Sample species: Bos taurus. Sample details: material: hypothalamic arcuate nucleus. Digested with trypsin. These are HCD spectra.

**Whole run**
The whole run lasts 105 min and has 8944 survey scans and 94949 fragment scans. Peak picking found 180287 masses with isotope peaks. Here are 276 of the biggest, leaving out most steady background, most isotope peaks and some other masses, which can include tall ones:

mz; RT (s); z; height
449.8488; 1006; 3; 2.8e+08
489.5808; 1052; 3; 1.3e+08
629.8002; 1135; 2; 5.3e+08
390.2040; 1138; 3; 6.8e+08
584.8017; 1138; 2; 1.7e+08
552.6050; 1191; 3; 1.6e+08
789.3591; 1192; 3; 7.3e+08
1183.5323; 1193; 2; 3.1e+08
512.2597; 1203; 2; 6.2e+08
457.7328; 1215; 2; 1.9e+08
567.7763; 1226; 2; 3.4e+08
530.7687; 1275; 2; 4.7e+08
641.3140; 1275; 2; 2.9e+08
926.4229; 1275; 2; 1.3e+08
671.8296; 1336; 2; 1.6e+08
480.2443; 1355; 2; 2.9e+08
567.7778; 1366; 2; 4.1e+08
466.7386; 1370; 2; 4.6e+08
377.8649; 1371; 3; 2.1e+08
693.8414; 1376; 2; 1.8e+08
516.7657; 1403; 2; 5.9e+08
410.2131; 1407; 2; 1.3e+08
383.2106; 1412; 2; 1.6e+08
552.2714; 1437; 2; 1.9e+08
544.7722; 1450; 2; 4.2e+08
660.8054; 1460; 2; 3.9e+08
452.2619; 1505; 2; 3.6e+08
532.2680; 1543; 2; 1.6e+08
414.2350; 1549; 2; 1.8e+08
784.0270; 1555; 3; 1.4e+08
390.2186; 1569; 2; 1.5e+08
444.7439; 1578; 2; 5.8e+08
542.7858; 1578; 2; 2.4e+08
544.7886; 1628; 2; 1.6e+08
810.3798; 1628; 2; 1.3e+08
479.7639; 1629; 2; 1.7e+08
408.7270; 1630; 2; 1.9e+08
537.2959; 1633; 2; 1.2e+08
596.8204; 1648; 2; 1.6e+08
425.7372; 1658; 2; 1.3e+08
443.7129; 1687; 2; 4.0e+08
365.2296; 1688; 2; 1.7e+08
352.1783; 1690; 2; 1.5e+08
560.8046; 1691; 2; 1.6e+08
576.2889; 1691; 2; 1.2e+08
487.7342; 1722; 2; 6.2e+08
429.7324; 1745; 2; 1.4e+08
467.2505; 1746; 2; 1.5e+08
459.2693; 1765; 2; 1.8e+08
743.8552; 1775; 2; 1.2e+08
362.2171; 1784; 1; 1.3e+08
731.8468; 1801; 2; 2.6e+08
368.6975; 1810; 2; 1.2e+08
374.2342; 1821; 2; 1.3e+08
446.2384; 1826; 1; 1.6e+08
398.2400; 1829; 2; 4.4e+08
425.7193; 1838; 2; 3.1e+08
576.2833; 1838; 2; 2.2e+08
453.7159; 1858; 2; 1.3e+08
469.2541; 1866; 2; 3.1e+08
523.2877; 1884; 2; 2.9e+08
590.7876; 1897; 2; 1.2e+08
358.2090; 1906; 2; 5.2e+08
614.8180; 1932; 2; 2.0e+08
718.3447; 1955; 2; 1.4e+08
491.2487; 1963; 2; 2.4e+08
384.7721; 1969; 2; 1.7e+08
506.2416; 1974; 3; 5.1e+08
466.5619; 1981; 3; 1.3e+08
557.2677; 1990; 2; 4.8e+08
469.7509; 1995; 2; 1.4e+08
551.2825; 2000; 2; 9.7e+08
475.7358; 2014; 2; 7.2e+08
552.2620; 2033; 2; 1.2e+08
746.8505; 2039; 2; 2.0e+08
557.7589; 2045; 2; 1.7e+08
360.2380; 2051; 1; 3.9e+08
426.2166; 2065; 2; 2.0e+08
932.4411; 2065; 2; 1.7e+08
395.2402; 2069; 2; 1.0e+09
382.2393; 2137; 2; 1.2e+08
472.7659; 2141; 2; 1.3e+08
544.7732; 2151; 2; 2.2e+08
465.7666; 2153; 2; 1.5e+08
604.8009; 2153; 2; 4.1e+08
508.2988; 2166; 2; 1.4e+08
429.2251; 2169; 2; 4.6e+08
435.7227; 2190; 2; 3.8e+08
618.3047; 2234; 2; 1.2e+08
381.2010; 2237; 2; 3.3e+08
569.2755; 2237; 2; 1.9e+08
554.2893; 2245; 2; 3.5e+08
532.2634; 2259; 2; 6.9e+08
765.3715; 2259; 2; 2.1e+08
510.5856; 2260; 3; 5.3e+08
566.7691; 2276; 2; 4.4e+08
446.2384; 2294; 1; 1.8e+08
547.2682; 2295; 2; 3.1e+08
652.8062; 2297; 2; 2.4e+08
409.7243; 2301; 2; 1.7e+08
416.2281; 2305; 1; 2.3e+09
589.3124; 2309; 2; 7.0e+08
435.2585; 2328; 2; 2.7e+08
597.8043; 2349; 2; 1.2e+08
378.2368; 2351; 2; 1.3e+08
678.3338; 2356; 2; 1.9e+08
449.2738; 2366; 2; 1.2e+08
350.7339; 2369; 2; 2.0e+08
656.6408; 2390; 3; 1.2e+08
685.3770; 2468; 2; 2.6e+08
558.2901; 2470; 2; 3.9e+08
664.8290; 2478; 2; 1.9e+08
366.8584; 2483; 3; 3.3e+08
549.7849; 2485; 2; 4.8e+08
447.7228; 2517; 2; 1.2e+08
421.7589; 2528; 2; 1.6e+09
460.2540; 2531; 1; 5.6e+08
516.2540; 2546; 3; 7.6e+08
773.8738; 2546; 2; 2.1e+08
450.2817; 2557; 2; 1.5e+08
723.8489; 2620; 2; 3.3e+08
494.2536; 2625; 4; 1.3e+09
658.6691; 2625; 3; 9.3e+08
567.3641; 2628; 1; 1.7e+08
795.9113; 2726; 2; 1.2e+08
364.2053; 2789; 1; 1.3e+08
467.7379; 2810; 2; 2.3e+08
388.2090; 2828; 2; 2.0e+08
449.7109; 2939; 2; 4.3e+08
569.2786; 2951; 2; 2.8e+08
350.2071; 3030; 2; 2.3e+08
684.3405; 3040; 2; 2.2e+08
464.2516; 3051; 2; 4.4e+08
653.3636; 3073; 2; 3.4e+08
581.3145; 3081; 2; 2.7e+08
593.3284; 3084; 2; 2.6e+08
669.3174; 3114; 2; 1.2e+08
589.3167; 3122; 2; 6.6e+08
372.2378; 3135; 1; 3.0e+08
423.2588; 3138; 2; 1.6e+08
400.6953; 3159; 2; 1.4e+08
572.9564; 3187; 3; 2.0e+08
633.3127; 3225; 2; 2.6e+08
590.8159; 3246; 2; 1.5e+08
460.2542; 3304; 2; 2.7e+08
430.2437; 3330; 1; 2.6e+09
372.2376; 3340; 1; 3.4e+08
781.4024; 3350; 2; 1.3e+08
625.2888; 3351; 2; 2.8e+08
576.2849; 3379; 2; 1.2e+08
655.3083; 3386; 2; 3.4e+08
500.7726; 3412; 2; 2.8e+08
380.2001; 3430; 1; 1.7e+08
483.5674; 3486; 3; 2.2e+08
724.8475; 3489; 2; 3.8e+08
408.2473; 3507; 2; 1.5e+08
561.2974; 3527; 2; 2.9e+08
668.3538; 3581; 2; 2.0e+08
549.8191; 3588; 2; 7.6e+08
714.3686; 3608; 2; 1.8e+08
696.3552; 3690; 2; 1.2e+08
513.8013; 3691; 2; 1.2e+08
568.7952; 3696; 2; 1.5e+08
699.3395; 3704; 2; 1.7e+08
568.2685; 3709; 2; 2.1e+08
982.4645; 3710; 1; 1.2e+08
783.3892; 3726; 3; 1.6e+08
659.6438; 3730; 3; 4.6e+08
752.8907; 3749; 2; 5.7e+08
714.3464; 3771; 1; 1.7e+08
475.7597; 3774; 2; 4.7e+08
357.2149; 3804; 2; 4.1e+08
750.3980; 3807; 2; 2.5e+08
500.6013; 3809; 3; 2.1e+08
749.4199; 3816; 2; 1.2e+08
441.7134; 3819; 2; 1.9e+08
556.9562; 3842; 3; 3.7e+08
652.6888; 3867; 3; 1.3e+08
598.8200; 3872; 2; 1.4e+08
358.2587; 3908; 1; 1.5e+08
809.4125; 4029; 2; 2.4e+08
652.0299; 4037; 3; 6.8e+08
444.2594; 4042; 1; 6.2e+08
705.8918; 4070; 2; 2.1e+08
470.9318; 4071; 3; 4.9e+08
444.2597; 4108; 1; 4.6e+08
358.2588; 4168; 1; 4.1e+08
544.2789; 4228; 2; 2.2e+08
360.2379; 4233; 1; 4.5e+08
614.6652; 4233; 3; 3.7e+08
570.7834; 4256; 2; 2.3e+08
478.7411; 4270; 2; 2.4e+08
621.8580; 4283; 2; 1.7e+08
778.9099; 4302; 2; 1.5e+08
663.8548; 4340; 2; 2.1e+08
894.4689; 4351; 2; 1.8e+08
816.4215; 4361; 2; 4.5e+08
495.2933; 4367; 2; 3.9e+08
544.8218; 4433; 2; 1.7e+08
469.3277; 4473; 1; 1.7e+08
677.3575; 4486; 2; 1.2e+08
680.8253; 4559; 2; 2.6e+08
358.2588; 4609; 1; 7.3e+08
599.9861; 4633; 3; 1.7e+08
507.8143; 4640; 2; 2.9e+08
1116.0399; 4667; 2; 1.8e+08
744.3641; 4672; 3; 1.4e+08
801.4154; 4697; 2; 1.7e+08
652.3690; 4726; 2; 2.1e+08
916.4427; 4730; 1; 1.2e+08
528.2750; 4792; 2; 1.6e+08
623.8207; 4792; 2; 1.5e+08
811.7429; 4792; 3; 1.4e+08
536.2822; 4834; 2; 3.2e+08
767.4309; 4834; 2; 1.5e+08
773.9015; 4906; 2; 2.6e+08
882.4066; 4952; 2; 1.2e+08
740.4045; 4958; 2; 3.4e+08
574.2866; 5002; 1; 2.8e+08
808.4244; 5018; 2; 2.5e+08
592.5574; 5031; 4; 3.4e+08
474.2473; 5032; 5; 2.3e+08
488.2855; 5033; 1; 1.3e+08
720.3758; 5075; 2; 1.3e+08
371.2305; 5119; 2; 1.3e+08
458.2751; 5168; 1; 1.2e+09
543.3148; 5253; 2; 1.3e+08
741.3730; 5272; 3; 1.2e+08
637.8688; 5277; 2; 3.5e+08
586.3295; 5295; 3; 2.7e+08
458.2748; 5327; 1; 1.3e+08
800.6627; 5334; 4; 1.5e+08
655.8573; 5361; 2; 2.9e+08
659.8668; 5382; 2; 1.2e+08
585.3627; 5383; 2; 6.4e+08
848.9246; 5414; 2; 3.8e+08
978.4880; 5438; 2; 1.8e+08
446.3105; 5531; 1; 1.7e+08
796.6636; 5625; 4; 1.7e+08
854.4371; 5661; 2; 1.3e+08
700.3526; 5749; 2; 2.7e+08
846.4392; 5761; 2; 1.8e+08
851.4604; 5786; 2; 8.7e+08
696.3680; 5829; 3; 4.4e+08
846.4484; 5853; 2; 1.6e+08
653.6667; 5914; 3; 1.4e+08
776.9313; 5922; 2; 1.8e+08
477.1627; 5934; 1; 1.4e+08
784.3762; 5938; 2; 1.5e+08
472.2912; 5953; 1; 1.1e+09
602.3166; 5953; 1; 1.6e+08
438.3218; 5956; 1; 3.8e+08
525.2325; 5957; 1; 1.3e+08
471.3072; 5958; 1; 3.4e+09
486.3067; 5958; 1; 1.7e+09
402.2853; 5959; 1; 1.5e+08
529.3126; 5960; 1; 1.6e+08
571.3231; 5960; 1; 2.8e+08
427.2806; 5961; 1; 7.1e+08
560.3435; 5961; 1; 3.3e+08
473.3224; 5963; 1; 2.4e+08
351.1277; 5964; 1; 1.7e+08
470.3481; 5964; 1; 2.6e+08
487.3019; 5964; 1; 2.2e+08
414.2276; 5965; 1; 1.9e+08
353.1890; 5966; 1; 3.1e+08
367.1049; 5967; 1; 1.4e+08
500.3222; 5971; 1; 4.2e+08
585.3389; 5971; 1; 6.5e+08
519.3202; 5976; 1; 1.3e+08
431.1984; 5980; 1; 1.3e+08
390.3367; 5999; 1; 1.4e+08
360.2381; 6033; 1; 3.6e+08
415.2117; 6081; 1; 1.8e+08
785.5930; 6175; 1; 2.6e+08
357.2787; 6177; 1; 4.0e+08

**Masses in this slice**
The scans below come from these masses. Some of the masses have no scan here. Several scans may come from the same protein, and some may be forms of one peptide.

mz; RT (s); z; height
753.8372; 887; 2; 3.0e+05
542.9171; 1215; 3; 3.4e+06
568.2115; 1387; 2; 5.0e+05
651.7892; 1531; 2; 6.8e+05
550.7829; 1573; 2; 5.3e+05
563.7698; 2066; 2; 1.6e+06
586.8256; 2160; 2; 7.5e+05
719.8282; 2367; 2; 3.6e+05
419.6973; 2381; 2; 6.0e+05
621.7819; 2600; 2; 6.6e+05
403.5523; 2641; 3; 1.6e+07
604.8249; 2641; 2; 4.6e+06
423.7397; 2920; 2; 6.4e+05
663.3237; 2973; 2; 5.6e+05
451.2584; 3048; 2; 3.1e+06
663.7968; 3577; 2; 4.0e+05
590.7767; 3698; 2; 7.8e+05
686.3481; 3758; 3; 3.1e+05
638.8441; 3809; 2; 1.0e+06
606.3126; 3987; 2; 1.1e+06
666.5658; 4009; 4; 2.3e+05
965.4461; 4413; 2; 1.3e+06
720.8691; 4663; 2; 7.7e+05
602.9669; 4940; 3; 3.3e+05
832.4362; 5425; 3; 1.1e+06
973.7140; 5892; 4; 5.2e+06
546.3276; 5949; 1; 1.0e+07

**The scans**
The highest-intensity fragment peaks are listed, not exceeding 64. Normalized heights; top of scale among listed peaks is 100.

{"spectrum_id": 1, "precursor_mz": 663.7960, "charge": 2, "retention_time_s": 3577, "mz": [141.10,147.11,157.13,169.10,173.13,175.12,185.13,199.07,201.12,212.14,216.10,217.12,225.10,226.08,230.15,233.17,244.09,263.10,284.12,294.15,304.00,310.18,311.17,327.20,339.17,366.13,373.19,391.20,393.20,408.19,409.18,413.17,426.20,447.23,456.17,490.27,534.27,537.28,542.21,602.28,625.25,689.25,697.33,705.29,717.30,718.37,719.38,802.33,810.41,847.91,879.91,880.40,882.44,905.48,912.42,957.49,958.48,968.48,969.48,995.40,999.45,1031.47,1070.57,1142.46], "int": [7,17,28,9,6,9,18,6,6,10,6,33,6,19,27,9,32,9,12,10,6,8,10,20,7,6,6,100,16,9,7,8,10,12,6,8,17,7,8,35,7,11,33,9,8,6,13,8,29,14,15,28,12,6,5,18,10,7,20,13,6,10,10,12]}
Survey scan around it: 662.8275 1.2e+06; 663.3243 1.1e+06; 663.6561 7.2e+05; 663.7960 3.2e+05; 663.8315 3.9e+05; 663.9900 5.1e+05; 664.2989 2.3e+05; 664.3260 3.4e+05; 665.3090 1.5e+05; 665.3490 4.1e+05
Leading candidate: ALFDYDPNEDK
How sure: very likely, 90%
Other candidates: none found
Ion assignments: 147.11: y1, 602.28: y5, 717.30: y6, 995.40: y8, 1142.46: y9, 185.13: b2, 157.13: a2
Likely also present: TKPADEEM[Oxidation]LFIYSHYK (3+, m/z 663.32): 230.15: b2, 310.18: y2, 327.20: b3, 447.23: y3, 534.27: y4, 697.33: y5, 810.41: y6, 1031.47: b9, 1070.57: y8

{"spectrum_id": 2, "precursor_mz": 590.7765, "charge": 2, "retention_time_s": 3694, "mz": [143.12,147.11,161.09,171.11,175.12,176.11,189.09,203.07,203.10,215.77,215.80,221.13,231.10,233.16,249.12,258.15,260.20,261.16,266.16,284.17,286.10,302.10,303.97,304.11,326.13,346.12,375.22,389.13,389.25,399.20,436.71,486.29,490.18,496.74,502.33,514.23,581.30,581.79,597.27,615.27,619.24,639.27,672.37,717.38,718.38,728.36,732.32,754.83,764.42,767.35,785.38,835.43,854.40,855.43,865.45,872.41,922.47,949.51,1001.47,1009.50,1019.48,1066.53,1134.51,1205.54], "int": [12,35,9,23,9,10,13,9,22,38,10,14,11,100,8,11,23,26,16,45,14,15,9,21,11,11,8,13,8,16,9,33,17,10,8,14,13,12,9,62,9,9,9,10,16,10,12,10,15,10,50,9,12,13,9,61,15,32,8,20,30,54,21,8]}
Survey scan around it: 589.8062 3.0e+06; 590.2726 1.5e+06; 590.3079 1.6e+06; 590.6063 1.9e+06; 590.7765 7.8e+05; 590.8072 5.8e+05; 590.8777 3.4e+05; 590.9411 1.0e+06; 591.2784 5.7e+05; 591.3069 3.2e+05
Leading candidate: C[Carbamidomethyl]GQYWPLEK
How sure: very likely, 90%
Other candidates: none found
Ion assignments: 147.11: y1, 486.29: y4, 672.37: y5, 346.12: b3, 258.15: y2-H2O
Likely also present: IFTSDADFSGITDDHK (3+, m/z 590.27): 261.16: b2, 284.17: y2, 399.20: y3, 514.23: y4, 615.27: y5, 728.36: y6, 785.38: y7, 872.41: y8, 1019.48: y9, 1134.51: y10, 1205.54: y11

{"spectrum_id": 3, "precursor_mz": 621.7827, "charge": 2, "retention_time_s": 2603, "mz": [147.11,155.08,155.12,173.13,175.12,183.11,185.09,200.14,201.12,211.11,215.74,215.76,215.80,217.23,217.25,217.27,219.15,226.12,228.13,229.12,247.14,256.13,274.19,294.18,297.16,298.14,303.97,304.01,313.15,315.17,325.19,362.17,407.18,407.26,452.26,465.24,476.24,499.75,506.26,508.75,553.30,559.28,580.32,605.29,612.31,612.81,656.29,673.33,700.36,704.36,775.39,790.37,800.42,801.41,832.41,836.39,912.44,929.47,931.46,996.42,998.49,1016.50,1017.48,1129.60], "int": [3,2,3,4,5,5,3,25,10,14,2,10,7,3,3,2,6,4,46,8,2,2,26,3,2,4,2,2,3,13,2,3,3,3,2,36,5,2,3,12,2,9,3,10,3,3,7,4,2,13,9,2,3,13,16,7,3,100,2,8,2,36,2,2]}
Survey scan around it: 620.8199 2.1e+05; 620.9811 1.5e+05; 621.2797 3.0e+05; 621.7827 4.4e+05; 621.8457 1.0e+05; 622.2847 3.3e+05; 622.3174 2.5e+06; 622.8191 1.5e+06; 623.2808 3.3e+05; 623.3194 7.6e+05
Leading candidate: VFC[Carbamidomethyl]YNPATDR
How sure: very likely, 90%
Other candidates: none found
Ion assignments: 175.12: y1, 559.28: y5, 673.33: y6, 836.39: y7, 996.42: y8, 247.14: b2, 407.18: b3, 219.15: a2

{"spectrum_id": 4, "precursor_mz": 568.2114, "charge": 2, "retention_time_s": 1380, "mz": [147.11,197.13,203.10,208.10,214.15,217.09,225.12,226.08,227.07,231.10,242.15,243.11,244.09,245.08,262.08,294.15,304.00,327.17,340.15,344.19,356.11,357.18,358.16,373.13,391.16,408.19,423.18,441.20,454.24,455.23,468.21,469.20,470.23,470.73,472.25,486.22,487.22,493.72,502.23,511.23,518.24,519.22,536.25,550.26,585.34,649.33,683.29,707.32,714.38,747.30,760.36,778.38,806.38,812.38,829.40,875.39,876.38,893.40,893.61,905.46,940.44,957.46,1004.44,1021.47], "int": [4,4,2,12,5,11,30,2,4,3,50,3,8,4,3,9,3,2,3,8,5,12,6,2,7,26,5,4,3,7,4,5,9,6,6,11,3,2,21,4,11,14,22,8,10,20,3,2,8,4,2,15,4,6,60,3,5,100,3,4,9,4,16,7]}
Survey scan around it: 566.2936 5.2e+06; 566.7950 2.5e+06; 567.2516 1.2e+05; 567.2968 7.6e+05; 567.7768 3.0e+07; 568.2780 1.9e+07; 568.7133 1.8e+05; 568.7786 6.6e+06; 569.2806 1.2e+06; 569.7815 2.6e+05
Leading candidate: unidentified

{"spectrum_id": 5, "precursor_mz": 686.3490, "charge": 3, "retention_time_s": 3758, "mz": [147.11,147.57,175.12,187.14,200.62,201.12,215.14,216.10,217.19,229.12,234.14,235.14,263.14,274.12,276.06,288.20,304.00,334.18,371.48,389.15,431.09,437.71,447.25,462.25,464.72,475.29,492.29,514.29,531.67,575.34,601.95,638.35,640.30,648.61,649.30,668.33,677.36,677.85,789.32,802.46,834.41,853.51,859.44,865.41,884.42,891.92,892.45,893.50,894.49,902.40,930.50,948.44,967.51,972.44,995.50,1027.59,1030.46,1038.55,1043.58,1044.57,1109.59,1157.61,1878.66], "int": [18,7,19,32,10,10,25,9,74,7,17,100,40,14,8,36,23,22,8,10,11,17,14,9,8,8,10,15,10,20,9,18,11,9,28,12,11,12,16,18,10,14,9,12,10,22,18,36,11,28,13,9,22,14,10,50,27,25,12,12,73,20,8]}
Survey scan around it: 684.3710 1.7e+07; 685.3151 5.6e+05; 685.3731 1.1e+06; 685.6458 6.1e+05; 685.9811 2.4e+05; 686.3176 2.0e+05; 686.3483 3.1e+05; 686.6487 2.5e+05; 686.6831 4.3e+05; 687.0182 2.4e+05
Leading candidate: SGYTHQDLQPQNILIDSK
How sure: very likely, 90%
Other candidates: none found
Ion assignments: 147.11: y1, 234.14: y2, 462.25: y4, 575.34: y5, 802.46: y7, 1027.59: y9, 514.29: y9²⁺, 789.32: b7, 902.40: b8, 1030.46: b9

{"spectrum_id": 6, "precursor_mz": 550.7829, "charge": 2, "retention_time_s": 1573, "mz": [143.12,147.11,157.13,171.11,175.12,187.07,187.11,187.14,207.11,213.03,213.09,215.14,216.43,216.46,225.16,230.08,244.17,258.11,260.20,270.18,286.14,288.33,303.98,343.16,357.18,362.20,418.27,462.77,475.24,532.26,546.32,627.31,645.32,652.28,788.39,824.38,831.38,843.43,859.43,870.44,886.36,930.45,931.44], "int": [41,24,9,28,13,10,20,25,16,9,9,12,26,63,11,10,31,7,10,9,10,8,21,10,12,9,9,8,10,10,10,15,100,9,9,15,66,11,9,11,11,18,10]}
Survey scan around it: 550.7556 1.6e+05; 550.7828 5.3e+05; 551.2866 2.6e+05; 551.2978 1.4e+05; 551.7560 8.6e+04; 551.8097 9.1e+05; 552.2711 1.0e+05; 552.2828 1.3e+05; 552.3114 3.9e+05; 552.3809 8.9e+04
Leading candidate: GIAVNEGDTPK
How sure: very likely, 85%
Other candidates: GIVANEGDTPK (long shot, 5%)
The peaks leave doubt about the order of one residue pair.
Ion assignments for the leading candidate: 147.11: y1, 244.17: y2, 930.45: y9, 171.11: b2, 143.12: a2

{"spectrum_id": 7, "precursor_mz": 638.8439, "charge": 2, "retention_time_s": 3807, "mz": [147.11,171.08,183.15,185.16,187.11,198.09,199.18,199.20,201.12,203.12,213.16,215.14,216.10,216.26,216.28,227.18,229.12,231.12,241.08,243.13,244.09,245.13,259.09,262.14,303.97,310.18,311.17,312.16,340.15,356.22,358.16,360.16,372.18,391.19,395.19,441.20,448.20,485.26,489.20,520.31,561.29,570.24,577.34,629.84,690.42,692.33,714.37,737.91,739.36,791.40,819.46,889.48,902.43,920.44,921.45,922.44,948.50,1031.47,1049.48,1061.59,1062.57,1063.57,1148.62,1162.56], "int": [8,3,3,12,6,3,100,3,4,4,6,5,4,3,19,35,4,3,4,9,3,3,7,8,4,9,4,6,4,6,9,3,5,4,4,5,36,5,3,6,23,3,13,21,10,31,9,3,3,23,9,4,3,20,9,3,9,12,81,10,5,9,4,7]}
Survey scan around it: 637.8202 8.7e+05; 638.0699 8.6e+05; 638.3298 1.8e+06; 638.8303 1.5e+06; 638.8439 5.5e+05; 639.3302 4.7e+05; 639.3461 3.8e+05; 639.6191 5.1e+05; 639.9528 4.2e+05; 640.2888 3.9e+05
Leading candidate: QSLEELGPIYK
How sure: near certain, 99%
Other candidates: none found
Ion assignments: 147.11: y1, 310.18: y2, 520.31: y4, 577.34: y5, 690.42: y6, 819.46: y7, 948.50: y8, 1061.59: y9, 1148.62: y10, 216.10: b2, 198.09: b2-H2O, 311.17: b3-H2O, 312.16: b3-NH3, 441.20: b4-NH3, 570.24: b5-NH3, 739.36: b7-H2O, 629.84: prec-H2O²⁺
Likely also present: LIEEVMIGEDK (2+, m/z 638.33): 227.18: b2, 262.14: y2, 356.22: b3, 391.19: y3, 448.20: y4, 485.26: b4, 561.29: y5, 692.33: y6, 791.40: y7, 920.44: y8, 1049.48: y9, 1162.56: y10

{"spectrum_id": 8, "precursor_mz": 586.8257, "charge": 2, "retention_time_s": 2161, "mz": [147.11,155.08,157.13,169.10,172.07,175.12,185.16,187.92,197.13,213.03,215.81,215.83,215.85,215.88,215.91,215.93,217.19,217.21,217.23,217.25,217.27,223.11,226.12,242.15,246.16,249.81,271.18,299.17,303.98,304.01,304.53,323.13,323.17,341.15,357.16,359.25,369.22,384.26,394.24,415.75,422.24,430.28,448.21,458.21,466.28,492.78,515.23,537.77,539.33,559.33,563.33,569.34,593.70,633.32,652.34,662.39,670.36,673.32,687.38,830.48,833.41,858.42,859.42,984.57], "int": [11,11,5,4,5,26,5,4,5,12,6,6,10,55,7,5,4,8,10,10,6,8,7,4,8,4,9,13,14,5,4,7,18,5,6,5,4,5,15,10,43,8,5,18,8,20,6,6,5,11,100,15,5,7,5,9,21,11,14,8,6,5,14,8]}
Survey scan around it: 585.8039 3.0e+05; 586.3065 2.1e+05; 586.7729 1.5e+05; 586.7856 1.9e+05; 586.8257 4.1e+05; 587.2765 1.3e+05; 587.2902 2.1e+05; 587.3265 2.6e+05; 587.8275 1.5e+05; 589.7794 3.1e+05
Leading candidate: STPGPAVPPPPR
How sure: near certain, 99%
Other candidates: none found
Ion assignments: 175.12: y1, 369.22: y3, 466.28: y4, 563.33: y5, 662.39: y6, 830.48: y8, 415.75: y8²⁺, 492.78: y10²⁺, 226.12: int GPA, 323.17: int PGPA, 422.24: int PGPAV

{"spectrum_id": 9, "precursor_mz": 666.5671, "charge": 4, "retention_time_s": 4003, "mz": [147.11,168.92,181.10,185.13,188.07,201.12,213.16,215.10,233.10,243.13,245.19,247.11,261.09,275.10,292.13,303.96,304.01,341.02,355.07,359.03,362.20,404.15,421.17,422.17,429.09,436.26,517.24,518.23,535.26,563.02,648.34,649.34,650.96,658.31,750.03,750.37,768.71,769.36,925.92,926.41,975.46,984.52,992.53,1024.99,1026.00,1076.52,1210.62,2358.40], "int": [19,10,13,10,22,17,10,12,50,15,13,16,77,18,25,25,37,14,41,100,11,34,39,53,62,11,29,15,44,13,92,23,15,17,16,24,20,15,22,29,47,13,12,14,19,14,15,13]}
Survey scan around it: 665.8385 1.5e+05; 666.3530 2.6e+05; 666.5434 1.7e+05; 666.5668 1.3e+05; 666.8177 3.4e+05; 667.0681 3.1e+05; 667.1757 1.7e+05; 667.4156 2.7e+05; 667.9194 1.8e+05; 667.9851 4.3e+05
Leading candidate: MEVGPTVVGDEHSDPELMQHLGASK
How sure: very likely, 90%
Other candidates: none found
Ion assignments: 147.11: y1, 362.20: y4, 984.52: y9, 1210.62: y11, 517.24: y14³⁺, 925.92: y17²⁺, 975.46: y18²⁺, 1024.99: y19²⁺, 768.71: y22³⁺, 261.09: b2, 233.10: a2

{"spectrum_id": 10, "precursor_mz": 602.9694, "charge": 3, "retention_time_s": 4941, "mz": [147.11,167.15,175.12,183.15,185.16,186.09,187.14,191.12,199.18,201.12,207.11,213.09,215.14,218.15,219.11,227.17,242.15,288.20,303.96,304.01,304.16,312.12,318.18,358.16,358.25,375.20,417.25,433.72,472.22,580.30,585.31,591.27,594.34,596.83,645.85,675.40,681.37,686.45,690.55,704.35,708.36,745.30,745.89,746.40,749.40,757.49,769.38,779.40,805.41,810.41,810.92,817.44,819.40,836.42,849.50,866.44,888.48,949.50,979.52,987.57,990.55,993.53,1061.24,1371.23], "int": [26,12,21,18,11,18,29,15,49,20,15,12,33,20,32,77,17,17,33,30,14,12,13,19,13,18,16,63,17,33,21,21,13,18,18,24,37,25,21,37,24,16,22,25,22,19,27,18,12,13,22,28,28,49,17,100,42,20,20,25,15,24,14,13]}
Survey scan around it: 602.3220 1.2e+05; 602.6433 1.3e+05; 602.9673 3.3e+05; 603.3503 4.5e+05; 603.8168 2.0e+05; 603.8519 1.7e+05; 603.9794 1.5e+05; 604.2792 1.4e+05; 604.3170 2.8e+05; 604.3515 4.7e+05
Leading candidate: TQEEAEGILQQYIER
How sure: very likely, 90%
Other candidates: none found
Ion assignments: 175.12: y1, 304.16: y2, 417.25: y3, 580.30: y4, 708.36: y5, 836.42: y6, 949.50: y7, 745.30: b7, 819.40: y6-NH3, 213.09: b2-NH3

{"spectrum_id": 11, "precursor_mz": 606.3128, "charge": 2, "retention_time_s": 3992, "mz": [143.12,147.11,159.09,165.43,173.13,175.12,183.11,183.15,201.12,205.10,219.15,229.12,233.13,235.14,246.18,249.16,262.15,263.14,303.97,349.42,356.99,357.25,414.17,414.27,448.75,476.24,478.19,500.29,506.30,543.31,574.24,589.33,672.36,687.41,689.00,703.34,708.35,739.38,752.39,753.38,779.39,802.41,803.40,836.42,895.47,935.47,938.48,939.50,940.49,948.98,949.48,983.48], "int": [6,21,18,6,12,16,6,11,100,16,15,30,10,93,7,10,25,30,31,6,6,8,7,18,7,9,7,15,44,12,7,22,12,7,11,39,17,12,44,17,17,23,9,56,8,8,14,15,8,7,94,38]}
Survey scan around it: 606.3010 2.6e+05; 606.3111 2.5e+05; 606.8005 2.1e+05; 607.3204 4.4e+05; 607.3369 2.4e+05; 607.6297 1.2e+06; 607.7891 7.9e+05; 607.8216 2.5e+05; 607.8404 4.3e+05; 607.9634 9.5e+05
Leading candidate: YVFVC[Carbamidomethyl]EGPLK
How sure: near certain, 99%
Other candidates: none found
Ion assignments: 147.11: y1, 357.25: y3, 414.27: y4, 543.31: y5, 703.34: y6, 802.41: y7, 949.48: y8, 263.14: b2, 235.14: a2

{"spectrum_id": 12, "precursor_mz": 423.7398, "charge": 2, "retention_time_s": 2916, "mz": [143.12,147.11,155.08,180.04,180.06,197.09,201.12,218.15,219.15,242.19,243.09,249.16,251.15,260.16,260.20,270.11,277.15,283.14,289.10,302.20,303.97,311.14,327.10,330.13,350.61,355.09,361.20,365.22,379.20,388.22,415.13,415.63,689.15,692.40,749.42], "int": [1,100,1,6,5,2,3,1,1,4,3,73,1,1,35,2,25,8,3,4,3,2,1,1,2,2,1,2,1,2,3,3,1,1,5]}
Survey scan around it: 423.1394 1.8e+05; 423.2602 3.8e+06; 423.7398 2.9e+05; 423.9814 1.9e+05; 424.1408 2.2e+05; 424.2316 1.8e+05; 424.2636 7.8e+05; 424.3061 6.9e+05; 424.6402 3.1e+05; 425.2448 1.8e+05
Leading candidate: no reliable match

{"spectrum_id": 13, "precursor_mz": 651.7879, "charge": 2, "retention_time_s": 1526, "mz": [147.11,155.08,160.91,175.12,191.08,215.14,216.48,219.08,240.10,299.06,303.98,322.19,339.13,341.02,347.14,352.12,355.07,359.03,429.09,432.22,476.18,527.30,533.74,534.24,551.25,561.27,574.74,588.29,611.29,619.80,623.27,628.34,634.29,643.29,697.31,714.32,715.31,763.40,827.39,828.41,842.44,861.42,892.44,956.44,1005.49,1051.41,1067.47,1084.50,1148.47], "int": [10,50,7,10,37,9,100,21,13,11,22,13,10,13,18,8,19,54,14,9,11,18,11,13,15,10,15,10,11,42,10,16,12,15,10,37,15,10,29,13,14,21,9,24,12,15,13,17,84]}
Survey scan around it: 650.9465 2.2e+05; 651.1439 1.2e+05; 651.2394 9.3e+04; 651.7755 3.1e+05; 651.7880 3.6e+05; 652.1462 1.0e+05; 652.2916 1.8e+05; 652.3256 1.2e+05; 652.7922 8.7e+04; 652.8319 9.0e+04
Leading candidate: M[Oxidation]AQELYM[Oxidation]EQK
How sure: near certain, 99%
Other candidates: none found
Ion assignments: 147.11: y1, 551.25: y4, 714.32: y5, 827.39: y6, 956.44: y7, 1084.50: y8, 219.08: b2, 347.14: b3, 476.18: b4, 763.40: y6-CH4SO, 892.44: y7-CH4SO, 1067.47: y8-NH3, 533.74: y8-H2O²⁺, 534.24: y8-NH3²⁺, 155.08: b2-CH4SO, 191.08: a2, 643.29: prec-NH3²⁺

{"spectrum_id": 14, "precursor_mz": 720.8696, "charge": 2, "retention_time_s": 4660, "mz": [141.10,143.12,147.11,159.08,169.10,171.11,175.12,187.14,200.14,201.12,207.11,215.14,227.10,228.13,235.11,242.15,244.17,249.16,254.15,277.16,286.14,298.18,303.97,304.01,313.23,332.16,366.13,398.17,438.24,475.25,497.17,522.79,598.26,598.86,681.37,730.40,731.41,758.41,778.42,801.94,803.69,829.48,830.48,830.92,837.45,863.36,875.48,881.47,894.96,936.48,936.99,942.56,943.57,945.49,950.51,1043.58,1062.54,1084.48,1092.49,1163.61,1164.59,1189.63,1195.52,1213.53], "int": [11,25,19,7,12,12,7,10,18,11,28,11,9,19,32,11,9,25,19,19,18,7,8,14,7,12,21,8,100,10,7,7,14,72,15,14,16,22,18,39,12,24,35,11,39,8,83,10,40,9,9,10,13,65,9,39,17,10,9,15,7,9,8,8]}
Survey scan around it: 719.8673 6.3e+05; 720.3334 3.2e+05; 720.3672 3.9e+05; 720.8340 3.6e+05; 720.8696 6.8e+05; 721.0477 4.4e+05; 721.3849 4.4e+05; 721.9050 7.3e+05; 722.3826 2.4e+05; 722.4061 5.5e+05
Leading candidate: SFYPAPPPGPWPK
How sure: near certain, 99%
Other candidates: none found
Ion assignments: 147.11: y1, 244.17: y2, 681.37: y6, 778.42: y7, 875.48: y8, 438.24: y8²⁺, 235.11: b2, 398.17: b3, 207.11: a2, 332.16: int YPA
Likely also present: YSDMIVAAIQAEK (2+, m/z 719.87): 366.13: b3, 475.25: y4, 497.17: b4, 730.40: y7, 829.48: y8, 942.56: y9

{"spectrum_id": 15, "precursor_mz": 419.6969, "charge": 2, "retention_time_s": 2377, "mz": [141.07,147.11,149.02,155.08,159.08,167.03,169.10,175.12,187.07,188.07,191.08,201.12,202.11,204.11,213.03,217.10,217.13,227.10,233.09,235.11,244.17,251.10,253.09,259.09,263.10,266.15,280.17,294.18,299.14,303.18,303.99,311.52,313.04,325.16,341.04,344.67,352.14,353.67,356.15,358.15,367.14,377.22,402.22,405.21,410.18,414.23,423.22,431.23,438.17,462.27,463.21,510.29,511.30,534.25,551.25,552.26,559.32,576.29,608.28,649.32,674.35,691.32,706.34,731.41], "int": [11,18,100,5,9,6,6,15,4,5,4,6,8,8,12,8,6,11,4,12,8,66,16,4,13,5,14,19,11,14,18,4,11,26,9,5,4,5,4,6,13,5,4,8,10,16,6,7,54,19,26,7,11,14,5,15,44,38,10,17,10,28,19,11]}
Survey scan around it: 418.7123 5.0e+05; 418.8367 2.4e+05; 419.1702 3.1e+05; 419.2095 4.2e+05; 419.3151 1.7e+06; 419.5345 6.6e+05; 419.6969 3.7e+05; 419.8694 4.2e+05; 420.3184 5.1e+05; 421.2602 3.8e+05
Leading candidate: FDLC[Carbamidomethyl]GAR
How sure: near certain, 99%
Other candidates: none found
Ion assignments: 175.12: y1, 303.18: y3, 463.21: y4, 576.29: y5, 691.32: y6, 263.10: b2, 235.11: a2
Likely also present: DHGGALGPEEFK (3+, m/z 419.53): 147.11: y1, 253.09: b2, 294.18: y2, 367.14: b4, 423.22: y3, 438.17: b5, 552.26: y4, 608.28: b7, 649.32: y5

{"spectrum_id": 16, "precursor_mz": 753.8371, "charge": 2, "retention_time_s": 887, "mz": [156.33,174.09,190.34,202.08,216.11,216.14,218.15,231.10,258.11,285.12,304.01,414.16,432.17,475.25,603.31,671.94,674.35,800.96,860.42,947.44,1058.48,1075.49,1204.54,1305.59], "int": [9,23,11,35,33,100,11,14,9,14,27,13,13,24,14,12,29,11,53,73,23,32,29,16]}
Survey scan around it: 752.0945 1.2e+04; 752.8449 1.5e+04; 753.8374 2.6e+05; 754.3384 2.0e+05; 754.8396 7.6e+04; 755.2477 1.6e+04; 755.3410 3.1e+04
Leading candidate: NSTEQSGEAQGEAAK
How sure: near certain, 99%
Other candidates: none found
Ion assignments: 218.15: y2, 475.25: y5, 603.31: y6, 674.35: y7, 860.42: y9, 947.44: y10, 1075.49: y11, 1204.54: y12, 1305.59: y13, 202.08: b2, 432.17: b4, 1058.48: y11-NH3, 285.12: b3-H2O, 414.16: b4-H2O, 174.09: a2, 231.10: int TE, 258.11: int EQ

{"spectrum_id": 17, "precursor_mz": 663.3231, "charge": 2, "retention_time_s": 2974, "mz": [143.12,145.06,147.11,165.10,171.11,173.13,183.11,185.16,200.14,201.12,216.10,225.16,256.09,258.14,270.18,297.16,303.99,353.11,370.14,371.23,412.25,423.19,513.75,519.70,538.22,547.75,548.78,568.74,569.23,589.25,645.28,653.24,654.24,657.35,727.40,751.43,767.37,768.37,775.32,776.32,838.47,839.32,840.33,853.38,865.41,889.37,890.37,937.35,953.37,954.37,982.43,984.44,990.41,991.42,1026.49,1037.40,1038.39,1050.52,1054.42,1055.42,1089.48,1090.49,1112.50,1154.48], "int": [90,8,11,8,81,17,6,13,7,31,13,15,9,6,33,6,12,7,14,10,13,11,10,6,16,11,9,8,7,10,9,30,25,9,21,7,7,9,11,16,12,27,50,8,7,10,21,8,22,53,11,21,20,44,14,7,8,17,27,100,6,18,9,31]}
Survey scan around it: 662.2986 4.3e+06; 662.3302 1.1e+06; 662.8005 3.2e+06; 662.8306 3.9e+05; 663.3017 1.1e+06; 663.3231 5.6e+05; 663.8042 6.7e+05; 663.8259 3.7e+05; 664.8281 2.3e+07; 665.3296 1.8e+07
Leading candidate: IGEPSQYFQEK
How sure: very likely, 90%
Other candidates: none found
Ion assignments: 147.11: y1, 1026.49: y8, 513.75: y8²⁺, 171.11: b2, 258.14: y2-H2O, 143.12: a2

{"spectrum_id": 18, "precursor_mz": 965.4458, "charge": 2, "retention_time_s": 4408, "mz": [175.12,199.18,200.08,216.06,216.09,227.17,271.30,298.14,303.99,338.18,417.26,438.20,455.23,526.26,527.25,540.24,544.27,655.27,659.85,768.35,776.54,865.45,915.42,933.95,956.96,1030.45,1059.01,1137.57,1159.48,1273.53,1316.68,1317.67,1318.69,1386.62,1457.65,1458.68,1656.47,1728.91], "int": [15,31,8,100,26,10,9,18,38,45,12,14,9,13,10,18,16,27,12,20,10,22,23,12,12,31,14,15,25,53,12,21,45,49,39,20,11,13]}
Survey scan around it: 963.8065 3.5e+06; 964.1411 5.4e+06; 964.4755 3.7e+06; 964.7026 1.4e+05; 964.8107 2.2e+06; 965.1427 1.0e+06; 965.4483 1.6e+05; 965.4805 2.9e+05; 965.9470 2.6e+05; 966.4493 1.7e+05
Leading candidate: LGSSQALNEDFLDSDYR
How sure: near certain, 99%
Other candidates: none found
Ion assignments: 175.12: y1, 338.18: y2, 540.24: y4, 655.27: y5, 768.35: y6, 915.42: y7, 1030.45: y8, 1159.48: y9, 1273.53: y10, 1386.62: y11, 1457.65: y12, 544.27: b6, 455.23: b5-H2O, 526.26: b6-H2O, 527.25: b6-NH3

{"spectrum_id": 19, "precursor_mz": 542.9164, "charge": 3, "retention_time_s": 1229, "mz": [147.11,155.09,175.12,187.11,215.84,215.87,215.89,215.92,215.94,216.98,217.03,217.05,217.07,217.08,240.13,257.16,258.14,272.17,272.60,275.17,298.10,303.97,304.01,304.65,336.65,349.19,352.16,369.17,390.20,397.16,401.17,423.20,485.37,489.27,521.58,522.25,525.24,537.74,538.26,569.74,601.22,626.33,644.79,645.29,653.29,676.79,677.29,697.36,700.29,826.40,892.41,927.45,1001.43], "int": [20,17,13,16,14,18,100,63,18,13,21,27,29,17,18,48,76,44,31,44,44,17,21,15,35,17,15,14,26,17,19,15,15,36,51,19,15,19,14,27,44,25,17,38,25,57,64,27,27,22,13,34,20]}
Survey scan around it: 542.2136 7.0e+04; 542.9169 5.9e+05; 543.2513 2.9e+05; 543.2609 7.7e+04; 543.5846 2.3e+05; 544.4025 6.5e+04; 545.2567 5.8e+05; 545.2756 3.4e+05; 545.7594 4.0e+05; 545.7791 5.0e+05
Leading candidate: HC[Carbamidomethyl]VM[Oxidation]GVTEAHVDQK
How sure: near certain, 99%
Other candidates: none found
Ion assignments: 147.11: y1, 275.17: y2, 390.20: y3, 489.27: y4, 626.33: y5, 697.36: y6, 349.19: y6²⁺, 826.40: y7, 927.45: y8, 298.10: b2, 397.16: b3, 272.60: b4²⁺, 601.22: b5, 700.29: b6, 401.17: b7²⁺, 1001.43: b9, 569.74: b10²⁺, 676.79: b12²⁺, 257.16: y2-H2O, 258.14: y2-NH3, 369.17: a3, 521.58: prec-CH4SO³⁺, 352.16: int HVD, 423.20: int AHVD, 677.29: b12²⁺ isotope

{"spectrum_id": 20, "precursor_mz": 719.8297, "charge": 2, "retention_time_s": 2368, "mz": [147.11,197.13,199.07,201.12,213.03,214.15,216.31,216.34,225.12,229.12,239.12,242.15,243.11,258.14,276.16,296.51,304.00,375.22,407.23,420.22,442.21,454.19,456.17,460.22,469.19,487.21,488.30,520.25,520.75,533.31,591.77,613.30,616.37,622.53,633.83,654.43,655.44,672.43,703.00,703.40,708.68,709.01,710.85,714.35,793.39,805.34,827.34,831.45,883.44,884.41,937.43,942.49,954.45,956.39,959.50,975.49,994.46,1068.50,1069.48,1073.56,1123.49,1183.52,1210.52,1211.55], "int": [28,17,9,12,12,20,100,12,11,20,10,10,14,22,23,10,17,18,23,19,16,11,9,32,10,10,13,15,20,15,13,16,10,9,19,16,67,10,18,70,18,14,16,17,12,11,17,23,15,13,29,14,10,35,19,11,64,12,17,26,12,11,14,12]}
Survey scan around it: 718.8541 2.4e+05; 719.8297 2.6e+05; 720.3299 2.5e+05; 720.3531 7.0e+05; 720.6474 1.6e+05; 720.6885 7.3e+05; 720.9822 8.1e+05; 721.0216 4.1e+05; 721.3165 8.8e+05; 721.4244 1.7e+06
Leading candidate: LDSEGGSEMLSSAR
How sure: near certain, 99%
Other candidates: none found
Ion assignments: 420.22: y4, 533.31: y5, 793.39: y7, 937.43: y9, 994.46: y10, 1123.49: y11, 1210.52: y12, 229.12: b2, 460.22: y9-H2O²⁺, 201.12: a2
Likely also present: QLDDKDEEINQQSQLVEK (3+, m/z 720.35): 147.11: y1, 242.15: b2, 276.16: y2, 375.22: y3, 488.30: y4, 703.40: y6, 831.45: y7, 1073.56: y9

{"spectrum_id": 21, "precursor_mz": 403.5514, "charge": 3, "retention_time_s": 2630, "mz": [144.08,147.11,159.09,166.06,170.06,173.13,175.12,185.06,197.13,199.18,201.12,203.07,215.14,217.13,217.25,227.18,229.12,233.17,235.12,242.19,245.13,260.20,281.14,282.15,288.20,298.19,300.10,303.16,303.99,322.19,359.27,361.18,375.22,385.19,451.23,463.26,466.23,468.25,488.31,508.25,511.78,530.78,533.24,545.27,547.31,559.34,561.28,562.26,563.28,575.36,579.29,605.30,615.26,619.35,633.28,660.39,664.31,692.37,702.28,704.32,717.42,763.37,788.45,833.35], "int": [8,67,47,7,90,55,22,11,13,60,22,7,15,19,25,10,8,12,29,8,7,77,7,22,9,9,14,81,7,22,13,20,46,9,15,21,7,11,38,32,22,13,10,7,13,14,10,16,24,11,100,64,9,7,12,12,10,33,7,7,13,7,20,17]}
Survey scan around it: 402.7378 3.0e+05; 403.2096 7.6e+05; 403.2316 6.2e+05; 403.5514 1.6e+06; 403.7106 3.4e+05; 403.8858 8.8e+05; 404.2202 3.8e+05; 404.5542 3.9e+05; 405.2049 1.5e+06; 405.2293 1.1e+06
Leading candidate: WPHAGTAEVIK
How sure: near certain, 99%
Other candidates: none found
Ion assignments: 147.11: y1, 260.20: y2, 359.27: y3, 488.31: y4, 559.34: y5, 660.39: y6, 717.42: y7, 788.45: y8, 463.26: y9²⁺, 511.78: y10²⁺, 242.19: y2-H2O, 322.19: y6-NH3²⁺, 466.23: b9-H2O²⁺, 159.09: imm W

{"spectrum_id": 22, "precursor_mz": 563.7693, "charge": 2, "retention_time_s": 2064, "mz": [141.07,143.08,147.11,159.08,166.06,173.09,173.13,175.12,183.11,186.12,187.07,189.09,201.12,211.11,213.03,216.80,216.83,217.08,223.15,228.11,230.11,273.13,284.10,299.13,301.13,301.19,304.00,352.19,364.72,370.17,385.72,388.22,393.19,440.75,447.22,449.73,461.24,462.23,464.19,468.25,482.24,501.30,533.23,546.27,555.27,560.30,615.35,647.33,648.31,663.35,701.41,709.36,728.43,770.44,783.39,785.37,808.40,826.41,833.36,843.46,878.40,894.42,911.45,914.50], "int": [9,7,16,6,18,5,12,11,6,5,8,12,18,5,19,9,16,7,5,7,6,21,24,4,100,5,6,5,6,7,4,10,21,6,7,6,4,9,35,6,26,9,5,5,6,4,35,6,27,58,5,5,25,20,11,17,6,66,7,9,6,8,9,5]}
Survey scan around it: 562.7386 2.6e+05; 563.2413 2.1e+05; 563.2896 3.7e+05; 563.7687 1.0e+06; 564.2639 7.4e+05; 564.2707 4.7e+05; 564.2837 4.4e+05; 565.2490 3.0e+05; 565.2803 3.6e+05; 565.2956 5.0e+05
Leading candidate: YHYPSNAFK
How sure: near certain, 99%
Other candidates: none found
Ion assignments: 147.11: y1, 663.35: y6, 826.41: y7, 482.24: y8²⁺, 301.13: b2, 464.19: b3, 833.36: b7, 462.23: y4-NH3, 808.40: y7-H2O, 273.13: a2, 299.13: int PSN, 370.17: int PSNA

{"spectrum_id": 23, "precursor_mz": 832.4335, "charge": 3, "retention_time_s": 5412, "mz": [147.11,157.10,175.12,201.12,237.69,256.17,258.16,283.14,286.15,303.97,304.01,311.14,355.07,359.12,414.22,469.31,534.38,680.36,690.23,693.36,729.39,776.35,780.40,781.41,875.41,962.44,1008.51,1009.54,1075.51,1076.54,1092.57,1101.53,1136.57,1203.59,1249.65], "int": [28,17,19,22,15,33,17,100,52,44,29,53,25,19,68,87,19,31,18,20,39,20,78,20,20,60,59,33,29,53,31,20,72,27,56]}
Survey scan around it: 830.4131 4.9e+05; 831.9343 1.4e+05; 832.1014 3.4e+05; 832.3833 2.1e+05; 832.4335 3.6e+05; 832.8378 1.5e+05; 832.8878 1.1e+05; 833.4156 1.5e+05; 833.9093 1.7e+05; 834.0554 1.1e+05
Leading candidate: unknown
A peptide near this m/z would explain some peaks: VWQLQDLSFQTAAR (2+, m/z 831.94): 175.12: y1, 286.15: b2, 414.22: b3, 693.36: y6, 780.40: y7, 1008.51: y9, 1136.57: y10, 1249.65: y11

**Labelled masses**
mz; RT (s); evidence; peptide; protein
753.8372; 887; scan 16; NSTEQSGEAQGEAAK; PKIA
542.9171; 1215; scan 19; HC[Carbamidomethyl]VM[Oxidation]GVTEAHVDQK; GATD3
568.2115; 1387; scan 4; unknown; -
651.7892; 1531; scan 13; M[Oxidation]AQELYM[Oxidation]EQK; EIF3B
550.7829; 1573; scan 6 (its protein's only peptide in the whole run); GIAVNEGDTPK; AFF2 (rests on one peptide)
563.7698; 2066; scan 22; YHYPSNAFK; MT-ND5
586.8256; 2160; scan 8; STPGPAVPPPPR; TMEM163
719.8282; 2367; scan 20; LDSEGGSEMLSSAR; ENDOD1
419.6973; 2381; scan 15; FDLC[Carbamidomethyl]GAR; KBTBD11
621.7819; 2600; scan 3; VFC[Carbamidomethyl]YNPATDR; KBTBD11
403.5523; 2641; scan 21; WPHAGTAEVIK; GATD3
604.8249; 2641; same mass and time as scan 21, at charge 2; WPHAGTAEVIK; GATD3
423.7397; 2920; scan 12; unknown; -
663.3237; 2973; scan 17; IGEPSQYFQEK; RNASEL
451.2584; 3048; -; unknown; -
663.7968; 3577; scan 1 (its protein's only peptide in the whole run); ALFDYDPNEDK; MPP7 (rests on one peptide)
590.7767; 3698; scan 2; C[Carbamidomethyl]GQYWPLEK; PTPN9
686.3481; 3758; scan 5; SGYTHQDLQPQNILIDSK; RNASEL
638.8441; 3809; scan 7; QSLEELGPIYK; DIRAS1
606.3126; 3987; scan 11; YVFVC[Carbamidomethyl]EGPLK; RIMOC1
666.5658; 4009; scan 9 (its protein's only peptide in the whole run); MEVGPTVVGDEHSDPELMQHLGASK; GCHFR (rests on one peptide)
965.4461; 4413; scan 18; LGSSQALNEDFLDSDYR; ENDOD1
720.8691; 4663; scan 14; SFYPAPPPGPWPK; MTCL3
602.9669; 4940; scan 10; TQEEAEGILQQYIER; LIMCH1
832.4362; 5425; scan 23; unknown; -
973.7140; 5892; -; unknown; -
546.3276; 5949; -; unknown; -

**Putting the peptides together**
- Scans 3 and 15: 2 peptides of Kelch repeat and BTB domain containing 11 (KBTBD11, E1BF13). These scans cover residues 395-404 and 518-524 of its 641 residues.
- Scans 5 and 17: 2 peptides of Ribonuclease L (RNASEL, A5H027). These scans cover residues 477-494 and 681-691 of its 723 residues.
- Scans 18 and 20: 2 peptides of ENDOD1 protein (ENDOD1, A7YY77). These scans cover residues 124-140 and 296-309 of its 500 residues.
- Scans 19 and 21: 2 peptides of Glutamine amidotransferase class 1 domain containing 3 (GATD3, F6Q0E0). These scans cover residues 382-392 and 398-411 of its 446 residues.